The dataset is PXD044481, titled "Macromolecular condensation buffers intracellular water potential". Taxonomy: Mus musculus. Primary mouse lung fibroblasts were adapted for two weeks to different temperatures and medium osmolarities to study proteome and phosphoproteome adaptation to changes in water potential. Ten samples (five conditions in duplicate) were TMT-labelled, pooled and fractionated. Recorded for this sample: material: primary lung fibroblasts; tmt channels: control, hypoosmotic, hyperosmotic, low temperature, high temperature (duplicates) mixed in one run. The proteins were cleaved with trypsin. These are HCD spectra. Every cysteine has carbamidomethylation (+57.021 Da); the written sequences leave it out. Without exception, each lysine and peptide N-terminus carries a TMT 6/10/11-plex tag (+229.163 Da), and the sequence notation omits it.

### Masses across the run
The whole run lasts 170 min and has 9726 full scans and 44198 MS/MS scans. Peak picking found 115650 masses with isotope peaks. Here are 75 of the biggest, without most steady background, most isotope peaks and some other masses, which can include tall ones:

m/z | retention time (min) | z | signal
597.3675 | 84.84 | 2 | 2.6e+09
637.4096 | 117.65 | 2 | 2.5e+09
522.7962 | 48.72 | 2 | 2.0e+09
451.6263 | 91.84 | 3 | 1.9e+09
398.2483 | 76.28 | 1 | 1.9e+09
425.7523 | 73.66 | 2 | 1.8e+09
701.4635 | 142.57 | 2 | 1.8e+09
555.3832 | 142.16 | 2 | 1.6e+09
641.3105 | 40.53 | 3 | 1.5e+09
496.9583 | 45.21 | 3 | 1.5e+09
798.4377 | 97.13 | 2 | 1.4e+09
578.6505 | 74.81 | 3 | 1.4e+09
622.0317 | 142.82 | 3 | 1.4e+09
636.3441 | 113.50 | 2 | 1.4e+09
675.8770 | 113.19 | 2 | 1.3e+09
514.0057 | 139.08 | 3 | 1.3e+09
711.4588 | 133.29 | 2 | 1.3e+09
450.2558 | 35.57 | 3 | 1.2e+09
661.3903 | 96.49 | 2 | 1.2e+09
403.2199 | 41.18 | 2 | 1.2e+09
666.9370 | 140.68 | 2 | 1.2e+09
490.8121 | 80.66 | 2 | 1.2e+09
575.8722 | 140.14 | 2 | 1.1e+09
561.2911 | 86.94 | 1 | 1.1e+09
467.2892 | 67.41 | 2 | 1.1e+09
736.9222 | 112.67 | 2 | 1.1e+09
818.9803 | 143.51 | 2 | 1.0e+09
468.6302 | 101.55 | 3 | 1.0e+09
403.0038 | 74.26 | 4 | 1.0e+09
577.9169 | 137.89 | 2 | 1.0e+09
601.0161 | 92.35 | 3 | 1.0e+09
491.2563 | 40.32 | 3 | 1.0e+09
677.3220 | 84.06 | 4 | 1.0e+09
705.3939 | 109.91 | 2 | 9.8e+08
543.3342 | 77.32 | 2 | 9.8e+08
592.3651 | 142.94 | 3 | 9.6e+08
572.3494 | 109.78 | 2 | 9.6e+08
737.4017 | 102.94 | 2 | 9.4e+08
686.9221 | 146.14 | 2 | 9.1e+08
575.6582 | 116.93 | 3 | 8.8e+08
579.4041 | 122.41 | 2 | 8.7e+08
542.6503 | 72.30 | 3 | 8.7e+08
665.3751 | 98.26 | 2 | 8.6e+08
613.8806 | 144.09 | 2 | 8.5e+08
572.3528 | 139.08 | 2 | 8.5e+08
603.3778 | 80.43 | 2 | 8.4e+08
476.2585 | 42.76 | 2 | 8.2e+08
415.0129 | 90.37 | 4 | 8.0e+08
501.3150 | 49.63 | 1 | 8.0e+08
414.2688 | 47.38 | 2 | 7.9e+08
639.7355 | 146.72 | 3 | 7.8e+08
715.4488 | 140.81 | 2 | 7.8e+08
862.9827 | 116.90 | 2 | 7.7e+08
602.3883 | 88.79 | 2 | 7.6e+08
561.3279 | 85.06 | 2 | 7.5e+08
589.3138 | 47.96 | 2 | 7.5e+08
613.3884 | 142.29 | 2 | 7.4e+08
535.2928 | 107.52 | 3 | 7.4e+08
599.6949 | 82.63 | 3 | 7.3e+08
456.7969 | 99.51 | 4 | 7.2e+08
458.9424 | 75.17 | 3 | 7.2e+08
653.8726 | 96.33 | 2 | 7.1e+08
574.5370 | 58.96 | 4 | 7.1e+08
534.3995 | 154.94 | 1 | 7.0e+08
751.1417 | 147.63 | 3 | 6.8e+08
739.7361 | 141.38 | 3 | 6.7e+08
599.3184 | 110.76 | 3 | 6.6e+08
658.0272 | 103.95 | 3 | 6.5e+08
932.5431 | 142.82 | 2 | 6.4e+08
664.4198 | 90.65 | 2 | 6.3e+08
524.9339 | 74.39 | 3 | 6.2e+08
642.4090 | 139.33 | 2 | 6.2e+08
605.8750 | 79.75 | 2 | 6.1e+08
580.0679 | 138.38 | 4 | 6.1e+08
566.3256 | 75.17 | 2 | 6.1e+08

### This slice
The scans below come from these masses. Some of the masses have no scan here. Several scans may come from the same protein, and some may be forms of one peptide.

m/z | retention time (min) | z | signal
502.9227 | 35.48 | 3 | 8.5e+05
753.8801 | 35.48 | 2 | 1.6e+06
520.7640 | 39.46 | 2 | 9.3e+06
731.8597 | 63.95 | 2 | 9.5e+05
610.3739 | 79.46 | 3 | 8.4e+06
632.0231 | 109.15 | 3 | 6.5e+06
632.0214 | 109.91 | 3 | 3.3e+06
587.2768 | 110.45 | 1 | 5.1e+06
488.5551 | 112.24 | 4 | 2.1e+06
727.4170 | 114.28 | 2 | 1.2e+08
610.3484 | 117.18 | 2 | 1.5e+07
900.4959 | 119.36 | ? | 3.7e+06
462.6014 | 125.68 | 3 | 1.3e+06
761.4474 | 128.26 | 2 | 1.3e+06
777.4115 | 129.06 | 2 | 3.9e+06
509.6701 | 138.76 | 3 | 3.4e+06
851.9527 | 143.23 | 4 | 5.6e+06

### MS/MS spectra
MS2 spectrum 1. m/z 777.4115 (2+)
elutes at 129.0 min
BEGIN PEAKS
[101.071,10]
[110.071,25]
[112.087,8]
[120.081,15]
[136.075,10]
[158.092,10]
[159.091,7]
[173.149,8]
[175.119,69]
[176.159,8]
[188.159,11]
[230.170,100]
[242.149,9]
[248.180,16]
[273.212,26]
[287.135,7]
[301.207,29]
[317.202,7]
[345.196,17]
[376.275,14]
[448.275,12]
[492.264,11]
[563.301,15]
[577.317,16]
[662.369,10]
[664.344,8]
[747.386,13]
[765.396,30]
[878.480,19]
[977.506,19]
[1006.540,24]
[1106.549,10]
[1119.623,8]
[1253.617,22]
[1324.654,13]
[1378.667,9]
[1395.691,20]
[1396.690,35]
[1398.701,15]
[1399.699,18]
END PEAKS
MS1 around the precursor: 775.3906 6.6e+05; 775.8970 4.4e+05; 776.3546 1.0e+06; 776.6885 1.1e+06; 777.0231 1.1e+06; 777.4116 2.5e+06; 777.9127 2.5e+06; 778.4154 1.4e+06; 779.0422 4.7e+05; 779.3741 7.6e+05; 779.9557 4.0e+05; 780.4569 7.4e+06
Possible identities:
  AFESTLQLMER: near certain, 99%
Source protein: Elongator complex protein 1 (Elp1, Q7TT37)
Peak labels: y1 175.119 | y8 977.506 | y9 1106.549 | y10 1253.617 | b1 301.207 | b2 448.275 | b3 577.317 | b4 664.344 | b5 765.396 | b6 878.480 | b7 1006.540 | b8 1119.623 | y1-NH3 158.092 | y2-NH3 287.135 | b5-H2O 747.386 | a1 273.212 | int LQ 242.149 | immonium Q 101.071 | immonium R-NH3 112.087 | immonium F 120.081 | intact tag 230.170

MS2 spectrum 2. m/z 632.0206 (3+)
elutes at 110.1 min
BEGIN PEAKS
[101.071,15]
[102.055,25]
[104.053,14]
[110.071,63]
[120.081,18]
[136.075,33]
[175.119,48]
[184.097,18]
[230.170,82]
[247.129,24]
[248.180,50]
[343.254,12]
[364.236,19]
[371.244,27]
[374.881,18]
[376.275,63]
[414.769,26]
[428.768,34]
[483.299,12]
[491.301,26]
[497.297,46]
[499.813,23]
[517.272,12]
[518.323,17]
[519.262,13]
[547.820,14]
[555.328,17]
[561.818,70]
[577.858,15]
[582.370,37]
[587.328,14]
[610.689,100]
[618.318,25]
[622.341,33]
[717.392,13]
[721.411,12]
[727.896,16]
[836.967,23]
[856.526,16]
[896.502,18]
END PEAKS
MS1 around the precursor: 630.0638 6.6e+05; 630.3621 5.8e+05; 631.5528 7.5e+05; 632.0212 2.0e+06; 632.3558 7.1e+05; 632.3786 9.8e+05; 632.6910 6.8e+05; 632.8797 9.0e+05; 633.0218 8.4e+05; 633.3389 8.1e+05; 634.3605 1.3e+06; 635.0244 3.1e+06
Possible identities:
  LIRDEGLM(+15.99)VMDK: near certain, 99%
Source protein: Aspartyl/asparaginyl beta-hydroxylase (Asph, Q8BSY0)
Peak labels: y1 376.275 | y2 491.301 | y3 622.341 | y4 721.411 | b1 343.254 | b4 2+ 364.236 | b8 2+ 587.328 | b6-NH3 896.502 | parent-CH4SO 3+ 610.689 | immonium E 102.055 | immonium M 104.053 | intact tag 230.170

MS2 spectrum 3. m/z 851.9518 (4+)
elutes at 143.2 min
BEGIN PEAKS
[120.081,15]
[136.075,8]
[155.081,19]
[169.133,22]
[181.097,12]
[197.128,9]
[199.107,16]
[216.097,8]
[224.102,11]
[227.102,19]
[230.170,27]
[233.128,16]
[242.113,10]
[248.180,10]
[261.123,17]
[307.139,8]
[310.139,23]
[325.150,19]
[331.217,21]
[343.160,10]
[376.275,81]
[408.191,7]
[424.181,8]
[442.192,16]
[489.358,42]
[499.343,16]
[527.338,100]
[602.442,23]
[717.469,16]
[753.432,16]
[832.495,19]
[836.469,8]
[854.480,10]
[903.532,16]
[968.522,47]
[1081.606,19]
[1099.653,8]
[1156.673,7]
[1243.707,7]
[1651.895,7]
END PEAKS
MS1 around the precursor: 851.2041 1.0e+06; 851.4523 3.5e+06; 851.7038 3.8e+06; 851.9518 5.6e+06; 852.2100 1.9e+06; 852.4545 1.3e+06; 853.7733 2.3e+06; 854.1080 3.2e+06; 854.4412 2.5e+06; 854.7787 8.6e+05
Possible identities:
  TPVPETNIPGSTPTMPYFSGPVADDLIK as its M+2 isotope: near certain, 99%
Source protein: Receptor-interacting serine/threonine-protein kinase 1 (Ripk1, Q60855)
Peak labels: y1 376.275 | y2 489.358 | y3 602.442 | y4 717.469 | y5 832.495 | y6 903.532 | y8 1099.653 | y9 1156.673 | y10 1243.707 | b1 331.217 | b3 527.338 | b5 753.432 | b6 854.480 | b7 968.522 | b8 1081.606 | b6-H2O 836.469 | a3 499.343 | int PG 155.081 | int PV-CO 169.133 | int TP-H2O 181.097 | int PV 197.128 | int TP 199.107 | int TN 216.097 | int PGS-H2O 224.102 | int PE 227.102 | int PY-CO 233.128 | int PGS 242.113 | int PY 261.123 | int PGST 343.160 | int PYF 408.191 | int PETN 442.192 | immonium F 120.081 | immonium Y 136.075 | intact tag 230.170

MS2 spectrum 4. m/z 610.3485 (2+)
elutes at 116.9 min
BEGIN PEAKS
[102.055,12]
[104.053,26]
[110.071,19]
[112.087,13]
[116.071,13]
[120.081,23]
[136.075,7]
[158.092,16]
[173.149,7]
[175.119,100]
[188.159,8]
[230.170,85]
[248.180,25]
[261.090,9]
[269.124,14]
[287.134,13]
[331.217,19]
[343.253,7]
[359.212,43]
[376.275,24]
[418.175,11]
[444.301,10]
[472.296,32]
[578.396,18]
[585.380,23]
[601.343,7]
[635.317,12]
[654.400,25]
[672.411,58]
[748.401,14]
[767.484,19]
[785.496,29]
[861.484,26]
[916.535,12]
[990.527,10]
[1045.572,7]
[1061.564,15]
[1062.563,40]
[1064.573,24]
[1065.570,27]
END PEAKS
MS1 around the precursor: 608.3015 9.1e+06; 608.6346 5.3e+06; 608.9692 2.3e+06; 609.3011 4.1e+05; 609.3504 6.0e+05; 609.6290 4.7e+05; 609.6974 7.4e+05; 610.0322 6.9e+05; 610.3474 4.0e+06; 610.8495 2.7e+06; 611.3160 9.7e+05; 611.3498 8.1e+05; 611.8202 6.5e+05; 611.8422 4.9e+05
Possible identities:
  EIISLMER: near certain, 99%
Source protein: Receptor-interacting serine/threonine-protein kinase 1 (Ripk1, Q60855)
Peak labels: y1 175.119 | y5 635.317 | y6 748.401 | y7 861.484 | b1 359.212 | b2 472.296 | b3 585.380 | b4 672.411 | b5 785.496 | b6 916.535 | b7 1045.572 | y1-NH3 158.092 | y2-NH3 287.134 | y3-NH3 418.175 | b4-H2O 654.400 | b5-H2O 767.484 | a1 331.217 | a2 444.301 | parent-H2O 2+ 601.343 | int ME 261.090 | immonium E 102.055 | immonium M 104.053 | immonium R-NH3 112.087 | intact tag 230.170

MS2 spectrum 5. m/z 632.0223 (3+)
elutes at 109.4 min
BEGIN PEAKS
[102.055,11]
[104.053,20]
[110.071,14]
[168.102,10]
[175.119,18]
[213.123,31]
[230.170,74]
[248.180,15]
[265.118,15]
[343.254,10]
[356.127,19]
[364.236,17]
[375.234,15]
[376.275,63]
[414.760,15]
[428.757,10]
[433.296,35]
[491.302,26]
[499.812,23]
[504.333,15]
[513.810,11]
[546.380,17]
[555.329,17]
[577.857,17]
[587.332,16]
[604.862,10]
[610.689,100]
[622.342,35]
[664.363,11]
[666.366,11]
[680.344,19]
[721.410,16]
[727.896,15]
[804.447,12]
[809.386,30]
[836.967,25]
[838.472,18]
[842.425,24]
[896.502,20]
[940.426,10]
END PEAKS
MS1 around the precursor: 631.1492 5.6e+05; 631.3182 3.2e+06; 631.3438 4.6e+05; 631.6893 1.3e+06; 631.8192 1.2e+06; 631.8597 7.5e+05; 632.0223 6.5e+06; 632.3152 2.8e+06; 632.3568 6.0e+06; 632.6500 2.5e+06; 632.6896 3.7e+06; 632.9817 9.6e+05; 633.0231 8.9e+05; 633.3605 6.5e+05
Same precursor as scan 2. Recurring here: that scan's b1, b4 2+, b8 2+, y1, y2, y3 and y4.
Possible identities:
  LIRDEGLM(+15.99)VMDK: near certain, 99%
Source protein: Aspartyl/asparaginyl beta-hydroxylase (Asph, Q8BSY0)
Peak labels: y1 376.275 | y2 491.302 | y3 622.342 | y4 721.410 | b1 343.254 | b4 2+ 364.236 | b5 2+ 428.757 | b7 2+ 513.810 | b8 2+ 587.332 | y5-CH4SO 804.447 | b6-NH3 896.502 | parent-CH4SO 3+ 610.689 | immonium E 102.055 | immonium M 104.053 | intact tag 230.170

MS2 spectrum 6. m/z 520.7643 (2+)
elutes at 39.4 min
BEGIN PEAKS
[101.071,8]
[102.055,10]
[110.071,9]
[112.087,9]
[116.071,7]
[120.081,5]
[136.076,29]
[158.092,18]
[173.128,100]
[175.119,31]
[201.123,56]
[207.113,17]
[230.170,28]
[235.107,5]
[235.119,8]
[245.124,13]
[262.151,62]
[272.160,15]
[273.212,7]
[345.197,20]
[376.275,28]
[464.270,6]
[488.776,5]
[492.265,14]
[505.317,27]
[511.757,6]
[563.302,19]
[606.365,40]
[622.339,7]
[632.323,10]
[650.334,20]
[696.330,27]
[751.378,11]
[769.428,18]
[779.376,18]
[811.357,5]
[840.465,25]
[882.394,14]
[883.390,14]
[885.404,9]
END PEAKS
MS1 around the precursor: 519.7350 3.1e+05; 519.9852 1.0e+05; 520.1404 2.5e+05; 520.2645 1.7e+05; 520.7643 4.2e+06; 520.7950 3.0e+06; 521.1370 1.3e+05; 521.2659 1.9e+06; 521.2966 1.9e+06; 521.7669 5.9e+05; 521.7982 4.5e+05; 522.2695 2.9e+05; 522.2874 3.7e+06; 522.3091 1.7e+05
Possible identities:
  DFASESR: near certain, 99%
Source protein: Heat shock protein 75 kDa, mitochondrial (Trap1, Q9CQN1)
Peak labels: y1 175.119 | y2 262.151 | y6 696.330 | b1 345.197 | b2 492.265 | b3 563.302 | b4 650.334 | b5 779.376 | y1-NH3 158.092 | y2-NH3 245.124 | b4-H2O 632.323 | a2 464.270 | a4 622.339 | a5 751.378 | parent-H2O 2+ 511.757 | immonium E 102.055 | immonium R-NH3 112.087 | immonium F 120.081 | intact tag 230.170

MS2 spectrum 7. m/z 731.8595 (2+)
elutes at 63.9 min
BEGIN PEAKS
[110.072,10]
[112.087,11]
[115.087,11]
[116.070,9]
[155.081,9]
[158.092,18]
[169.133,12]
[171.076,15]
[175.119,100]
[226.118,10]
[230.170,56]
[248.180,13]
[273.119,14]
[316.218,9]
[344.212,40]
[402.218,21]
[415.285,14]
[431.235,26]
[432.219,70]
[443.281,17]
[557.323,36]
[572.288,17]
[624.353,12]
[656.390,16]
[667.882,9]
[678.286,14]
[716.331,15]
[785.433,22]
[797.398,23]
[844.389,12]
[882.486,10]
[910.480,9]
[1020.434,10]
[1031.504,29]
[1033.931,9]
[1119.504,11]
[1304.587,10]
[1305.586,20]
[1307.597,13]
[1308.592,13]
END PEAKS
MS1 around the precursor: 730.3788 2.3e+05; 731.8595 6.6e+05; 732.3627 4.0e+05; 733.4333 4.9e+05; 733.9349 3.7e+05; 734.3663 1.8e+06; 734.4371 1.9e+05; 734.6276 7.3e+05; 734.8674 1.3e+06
Possible identities:
  NVNVEMDAADR: near certain, 99%
Source protein: GATOR2 complex protein WDR59 (Wdr59, Q8C0M0)
Peak labels: y1 175.119 | y4 432.219 | y6 678.286 | y9 1020.434 | y10 1119.504 | b1 344.212 | b2 443.281 | b3 557.323 | b4 656.390 | b5 785.433 | b7 1031.504 | y1-NH3 158.092 | y2-NH3 273.119 | a1 316.218 | a2 415.285 | immonium R-NH3 112.087 | intact tag 230.170

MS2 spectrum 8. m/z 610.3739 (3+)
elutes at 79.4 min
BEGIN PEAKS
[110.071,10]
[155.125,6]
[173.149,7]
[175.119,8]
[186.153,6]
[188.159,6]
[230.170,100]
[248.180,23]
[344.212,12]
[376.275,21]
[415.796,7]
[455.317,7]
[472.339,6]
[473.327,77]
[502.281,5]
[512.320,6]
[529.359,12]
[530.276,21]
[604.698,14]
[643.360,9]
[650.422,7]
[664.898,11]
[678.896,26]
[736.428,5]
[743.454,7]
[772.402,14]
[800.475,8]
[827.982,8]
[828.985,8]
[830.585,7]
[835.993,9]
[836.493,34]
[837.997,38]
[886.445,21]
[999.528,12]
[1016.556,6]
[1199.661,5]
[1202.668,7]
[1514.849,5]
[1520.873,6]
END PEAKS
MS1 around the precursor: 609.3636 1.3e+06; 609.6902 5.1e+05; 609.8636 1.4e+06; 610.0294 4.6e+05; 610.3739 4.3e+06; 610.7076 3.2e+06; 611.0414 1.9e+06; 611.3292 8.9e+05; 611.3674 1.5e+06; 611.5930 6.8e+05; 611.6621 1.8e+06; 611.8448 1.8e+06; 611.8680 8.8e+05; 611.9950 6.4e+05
Possible identities:
  NGELENIKPK: near certain, 99%
Source protein: Platelet-activating factor acetylhydrolase IB subunit alpha2 (Pafah1b2, Q61206)
Peak labels: y1 376.275 | y2 473.327 | y3 830.585 | y3 2+ 415.796 | y4 2+ 472.339 | y5 2+ 529.359 | y7 2+ 650.422 | y9 2+ 743.454 | b1 344.212 | b3 530.276 | b4 643.360 | b5 772.402 | b6 886.445 | b7 999.528 | b8 2+ 678.896 | y2-H2O 455.317 | a3 502.281 | parent-NH3 3+ 604.698 | intact tag 230.170

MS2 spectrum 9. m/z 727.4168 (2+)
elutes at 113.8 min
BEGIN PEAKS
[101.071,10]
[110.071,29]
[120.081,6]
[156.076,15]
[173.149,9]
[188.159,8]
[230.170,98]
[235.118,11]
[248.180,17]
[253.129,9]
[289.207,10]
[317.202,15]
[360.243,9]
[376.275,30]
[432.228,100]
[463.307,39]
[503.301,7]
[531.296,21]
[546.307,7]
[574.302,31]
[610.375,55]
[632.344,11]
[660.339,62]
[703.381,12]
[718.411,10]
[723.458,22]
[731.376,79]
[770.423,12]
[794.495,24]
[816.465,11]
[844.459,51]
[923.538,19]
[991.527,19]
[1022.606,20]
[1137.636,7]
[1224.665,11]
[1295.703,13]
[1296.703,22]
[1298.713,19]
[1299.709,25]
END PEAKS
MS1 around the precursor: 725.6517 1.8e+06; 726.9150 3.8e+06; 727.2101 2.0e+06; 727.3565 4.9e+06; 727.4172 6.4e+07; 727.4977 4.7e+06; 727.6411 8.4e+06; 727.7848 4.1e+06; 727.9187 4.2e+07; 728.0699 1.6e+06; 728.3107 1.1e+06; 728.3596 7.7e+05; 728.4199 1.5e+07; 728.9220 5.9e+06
Possible identities:
  SDVEAIFSK: near certain, 99%
Source protein: Heterogeneous nuclear ribonucleoproteins C1/C2 (Hnrnpc, Q9Z204)
Peak labels: y1 376.275 | y2 463.307 | y3 610.375 | y4 723.458 | y5 794.495 | y6 923.538 | y7 1022.606 | y8 1137.636 | b1 317.202 | b2 432.228 | b3 531.296 | b4 660.339 | b5 731.376 | b6 844.459 | b7 991.527 | a1 289.207 | a3 503.301 | a4 632.344 | a5 703.381 | a6 816.465 | parent-H2O 2+ 718.411 | immonium F 120.081 | intact tag 230.170

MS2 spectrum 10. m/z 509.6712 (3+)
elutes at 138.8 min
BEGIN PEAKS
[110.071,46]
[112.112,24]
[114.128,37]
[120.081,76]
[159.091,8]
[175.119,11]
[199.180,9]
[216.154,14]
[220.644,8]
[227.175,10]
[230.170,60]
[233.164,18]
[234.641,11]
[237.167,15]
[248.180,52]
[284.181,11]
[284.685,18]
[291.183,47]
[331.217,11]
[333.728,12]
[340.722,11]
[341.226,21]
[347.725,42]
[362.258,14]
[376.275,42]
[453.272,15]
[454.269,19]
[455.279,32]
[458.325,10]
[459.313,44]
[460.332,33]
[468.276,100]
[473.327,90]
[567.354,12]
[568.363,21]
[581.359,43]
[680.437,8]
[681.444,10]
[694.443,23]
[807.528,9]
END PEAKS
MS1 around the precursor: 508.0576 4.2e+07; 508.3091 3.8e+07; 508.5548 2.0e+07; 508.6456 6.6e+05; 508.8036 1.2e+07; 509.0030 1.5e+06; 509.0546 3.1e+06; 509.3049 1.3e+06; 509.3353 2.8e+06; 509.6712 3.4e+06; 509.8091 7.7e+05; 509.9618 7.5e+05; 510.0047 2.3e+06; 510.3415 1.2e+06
Possible identities:
  QPLLRAQLK as its M+2 isotope: toss-up, 55%
  none of these: toss-up, 45%
Source protein: Protein O-linked-mannose beta-1,4-N-acetylglucosaminyltransferase 2 (Pomgnt2, Q8BW41), if the peptide is right
Peak labels: y1 376.275 | b2 455.279 | b3 568.363 | b4 681.444 | intact tag 230.170

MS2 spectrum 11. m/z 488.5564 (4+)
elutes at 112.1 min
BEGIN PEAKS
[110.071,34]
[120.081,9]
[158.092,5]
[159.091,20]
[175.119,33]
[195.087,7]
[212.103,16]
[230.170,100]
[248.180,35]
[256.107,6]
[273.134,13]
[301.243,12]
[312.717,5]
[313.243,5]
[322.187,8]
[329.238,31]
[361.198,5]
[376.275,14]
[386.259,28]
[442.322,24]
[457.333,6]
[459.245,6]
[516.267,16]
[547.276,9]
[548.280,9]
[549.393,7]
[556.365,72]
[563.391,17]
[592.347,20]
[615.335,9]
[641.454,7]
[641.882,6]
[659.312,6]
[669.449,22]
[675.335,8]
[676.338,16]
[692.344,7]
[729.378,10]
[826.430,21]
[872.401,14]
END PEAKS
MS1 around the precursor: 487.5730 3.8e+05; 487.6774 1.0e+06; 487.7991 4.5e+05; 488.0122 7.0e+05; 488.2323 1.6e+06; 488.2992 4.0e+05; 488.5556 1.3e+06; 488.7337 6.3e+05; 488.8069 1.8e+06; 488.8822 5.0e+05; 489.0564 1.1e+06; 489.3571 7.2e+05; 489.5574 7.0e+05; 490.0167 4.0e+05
Possible identities:
  VLNIVKPNVGHFR: near certain, 99%
Source protein: Phosphatidate cytidylyltransferase, mitochondrial (Tamm41, Q3TUH1)
Peak labels: y1 175.119 | y2 322.187 | y3 459.245 | y4 516.267 | y5 615.335 | y6 729.378 | y7 826.430 | y8 2+ 592.347 | y9 2+ 641.882 | b1 329.238 | b2 442.322 | b3 556.365 | b4 669.449 | b6 2+ 563.391 | y1-NH3 158.092 | a1 301.243 | a4 641.454 | int GH 195.087 | int PN 212.103 | int VK 457.333 | immonium H 110.071 | immonium F 120.081 | intact tag 230.170

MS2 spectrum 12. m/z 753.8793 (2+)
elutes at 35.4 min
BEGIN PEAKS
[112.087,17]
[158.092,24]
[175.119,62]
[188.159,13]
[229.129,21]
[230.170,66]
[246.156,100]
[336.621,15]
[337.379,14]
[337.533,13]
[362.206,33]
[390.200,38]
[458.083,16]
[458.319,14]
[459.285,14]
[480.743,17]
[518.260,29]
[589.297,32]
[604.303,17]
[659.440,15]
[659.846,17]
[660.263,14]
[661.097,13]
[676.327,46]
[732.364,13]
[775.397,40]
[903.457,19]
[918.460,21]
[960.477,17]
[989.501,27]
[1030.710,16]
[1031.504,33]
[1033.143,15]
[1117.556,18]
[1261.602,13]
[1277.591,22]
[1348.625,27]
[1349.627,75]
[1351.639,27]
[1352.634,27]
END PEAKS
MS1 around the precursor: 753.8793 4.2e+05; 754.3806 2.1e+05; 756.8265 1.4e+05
Possible identities:
  CQASVQGATEAR: near certain, 99%
Source protein: Protein O-linked-mannose beta-1,4-N-acetylglucosaminyltransferase 2 (Pomgnt2, Q8BW41)
Peak labels: y1 175.119 | y2 246.156 | y6 604.303 | y7 732.364 | y9 918.460 | y10 989.501 | y11 1117.556 | b1 390.200 | b2 518.260 | b3 589.297 | b4 676.327 | b5 775.397 | b6 903.457 | b7 960.477 | b8 1031.504 | b10 1261.602 | y1-NH3 158.092 | y2-NH3 229.129 | a1 362.206 | immonium R-NH3 112.087 | intact tag 230.170

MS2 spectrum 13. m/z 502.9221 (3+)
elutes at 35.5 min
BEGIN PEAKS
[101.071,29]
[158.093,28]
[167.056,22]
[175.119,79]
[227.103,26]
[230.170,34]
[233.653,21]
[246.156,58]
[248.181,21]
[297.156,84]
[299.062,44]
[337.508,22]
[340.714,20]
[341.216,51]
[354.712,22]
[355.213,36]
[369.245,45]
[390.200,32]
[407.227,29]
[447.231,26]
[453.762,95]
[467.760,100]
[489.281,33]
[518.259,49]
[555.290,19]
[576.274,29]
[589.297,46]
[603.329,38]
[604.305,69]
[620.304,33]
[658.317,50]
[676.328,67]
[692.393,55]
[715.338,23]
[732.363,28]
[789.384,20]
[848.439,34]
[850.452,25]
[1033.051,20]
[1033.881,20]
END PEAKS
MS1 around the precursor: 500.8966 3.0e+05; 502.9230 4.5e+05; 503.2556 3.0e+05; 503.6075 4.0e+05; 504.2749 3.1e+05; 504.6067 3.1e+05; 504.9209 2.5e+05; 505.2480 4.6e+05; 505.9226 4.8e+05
Same neutral mass as scan 12, at another charge and at about the same time. Recurring here: scan 12's b1, b2, b3, b4, y1, y2, y6 and y7.
Possible identities:
  CQASVQGATEAR: near certain, 99%
Source protein: Protein O-linked-mannose beta-1,4-N-acetylglucosaminyltransferase 2 (Pomgnt2, Q8BW41)
Peak labels: y1 175.119 | y2 246.156 | y6 604.305 | y7 732.363 | b1 390.200 | b2 518.259 | b3 589.297 | b4 676.328 | y1-NH3 158.093 | y7-NH3 715.338 | b4-H2O 658.317 | immonium Q 101.071 | intact tag 230.170

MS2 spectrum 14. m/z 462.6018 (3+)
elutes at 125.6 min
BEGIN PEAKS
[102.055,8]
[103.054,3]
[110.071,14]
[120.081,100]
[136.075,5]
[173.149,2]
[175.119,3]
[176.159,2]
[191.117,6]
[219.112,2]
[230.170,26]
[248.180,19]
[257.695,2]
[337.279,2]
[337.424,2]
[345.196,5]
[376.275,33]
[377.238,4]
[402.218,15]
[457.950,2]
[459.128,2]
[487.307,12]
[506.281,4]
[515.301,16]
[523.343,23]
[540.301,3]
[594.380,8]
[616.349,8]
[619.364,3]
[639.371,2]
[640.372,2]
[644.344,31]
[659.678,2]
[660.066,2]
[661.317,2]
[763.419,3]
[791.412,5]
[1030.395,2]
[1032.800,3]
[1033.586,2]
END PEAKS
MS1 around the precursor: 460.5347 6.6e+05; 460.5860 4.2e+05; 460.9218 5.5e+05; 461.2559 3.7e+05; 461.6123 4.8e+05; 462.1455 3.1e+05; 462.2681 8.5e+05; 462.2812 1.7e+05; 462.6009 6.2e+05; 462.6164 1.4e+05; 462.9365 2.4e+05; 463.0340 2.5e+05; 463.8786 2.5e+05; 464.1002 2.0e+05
Possible identities:
  DGIEFAFK as its M+1 isotope: near certain, 99%
Source protein: Cohesin subunit SA-1 (Stag1, Q9D3E6) (or a close relative)
Peak labels: y1 376.275 | y2 523.343 | y3 594.380 | b1 345.196 | b2 402.218 | b3 515.301 | b4 644.344 | b5 791.412 | a3 487.307 | a4 616.349 | a5 763.419 | int FA-CO 191.117 | int FA 219.112 | immonium E 102.055 | immonium F 120.081 | intact tag 230.170

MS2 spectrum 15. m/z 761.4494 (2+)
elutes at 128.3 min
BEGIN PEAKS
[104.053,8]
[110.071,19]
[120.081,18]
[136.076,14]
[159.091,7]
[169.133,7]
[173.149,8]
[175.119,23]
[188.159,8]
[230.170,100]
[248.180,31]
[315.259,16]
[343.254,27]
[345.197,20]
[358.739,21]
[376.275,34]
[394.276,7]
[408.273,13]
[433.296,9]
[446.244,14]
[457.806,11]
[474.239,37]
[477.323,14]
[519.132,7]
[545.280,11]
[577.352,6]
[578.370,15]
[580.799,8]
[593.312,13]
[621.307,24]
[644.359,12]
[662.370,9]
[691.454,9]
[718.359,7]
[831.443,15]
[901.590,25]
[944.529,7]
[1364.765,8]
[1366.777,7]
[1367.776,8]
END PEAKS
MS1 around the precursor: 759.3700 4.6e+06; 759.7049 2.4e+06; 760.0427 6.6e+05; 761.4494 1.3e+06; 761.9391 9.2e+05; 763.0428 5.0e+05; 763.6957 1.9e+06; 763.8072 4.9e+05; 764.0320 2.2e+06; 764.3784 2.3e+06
Possible identities:
  DEFPLLTTK: near certain, 99%
Source protein: Thymidylate synthase (Tyms, P07607)
Peak labels: y1 376.275 | y2 477.323 | y3 578.370 | y4 691.454 | y6 901.590 | b1 345.197 | b2 474.239 | b3 621.307 | b4 718.359 | b5 831.443 | b6 944.529 | a2 446.244 | a3 593.312 | immonium F 120.081 | intact tag 230.170

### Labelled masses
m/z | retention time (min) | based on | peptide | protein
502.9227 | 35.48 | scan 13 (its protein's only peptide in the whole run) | CQASVQGATEAR | Pomgnt2 (rests on one peptide)
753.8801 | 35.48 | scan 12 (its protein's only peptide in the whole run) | CQASVQGATEAR | Pomgnt2 (rests on one peptide)
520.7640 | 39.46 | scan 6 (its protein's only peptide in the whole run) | DFASESR | Trap1 (rests on one peptide)
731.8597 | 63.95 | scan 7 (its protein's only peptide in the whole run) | NVNVEMDAADR | Wdr59 (rests on one peptide)
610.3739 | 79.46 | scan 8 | NGELENIKPK | Pafah1b2
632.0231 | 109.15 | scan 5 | LIRDEGLM(+15.99)VMDK | Asph
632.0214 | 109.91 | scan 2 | LIRDEGLM(+15.99)VMDK | Asph
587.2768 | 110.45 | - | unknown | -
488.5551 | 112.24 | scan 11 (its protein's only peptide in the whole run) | VLNIVKPNVGHFR | Tamm41 (rests on one peptide)
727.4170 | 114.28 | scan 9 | SDVEAIFSK | Hnrnpc
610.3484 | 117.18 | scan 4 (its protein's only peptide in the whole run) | EIISLMER | Ripk1 (rests on one peptide)
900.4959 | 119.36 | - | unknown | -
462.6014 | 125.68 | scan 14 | DGIEFAFK as its M+1 isotope | Stag1 (or a close relative)
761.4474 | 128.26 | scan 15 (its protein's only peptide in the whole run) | DEFPLLTTK | Tyms (rests on one peptide)
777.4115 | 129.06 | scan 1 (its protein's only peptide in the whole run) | AFESTLQLMER | Elp1 (rests on one peptide)
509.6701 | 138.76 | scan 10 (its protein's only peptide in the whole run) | QPLLRAQLK as its M+2 isotope (uncertain) | Pomgnt2, if the peptide is right (rests on one peptide)
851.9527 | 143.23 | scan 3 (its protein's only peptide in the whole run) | TPVPETNIPGSTPTMPYFSGPVADDLIK as its M+2 isotope | Ripk1 (rests on one peptide)

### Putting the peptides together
- Scans 3 and 4: 2 peptides of Receptor-interacting serine/threonine-protein kinase 1 (Ripk1, Q60855). These scans cover residues 260-267 and 492-519 of its 656 residues.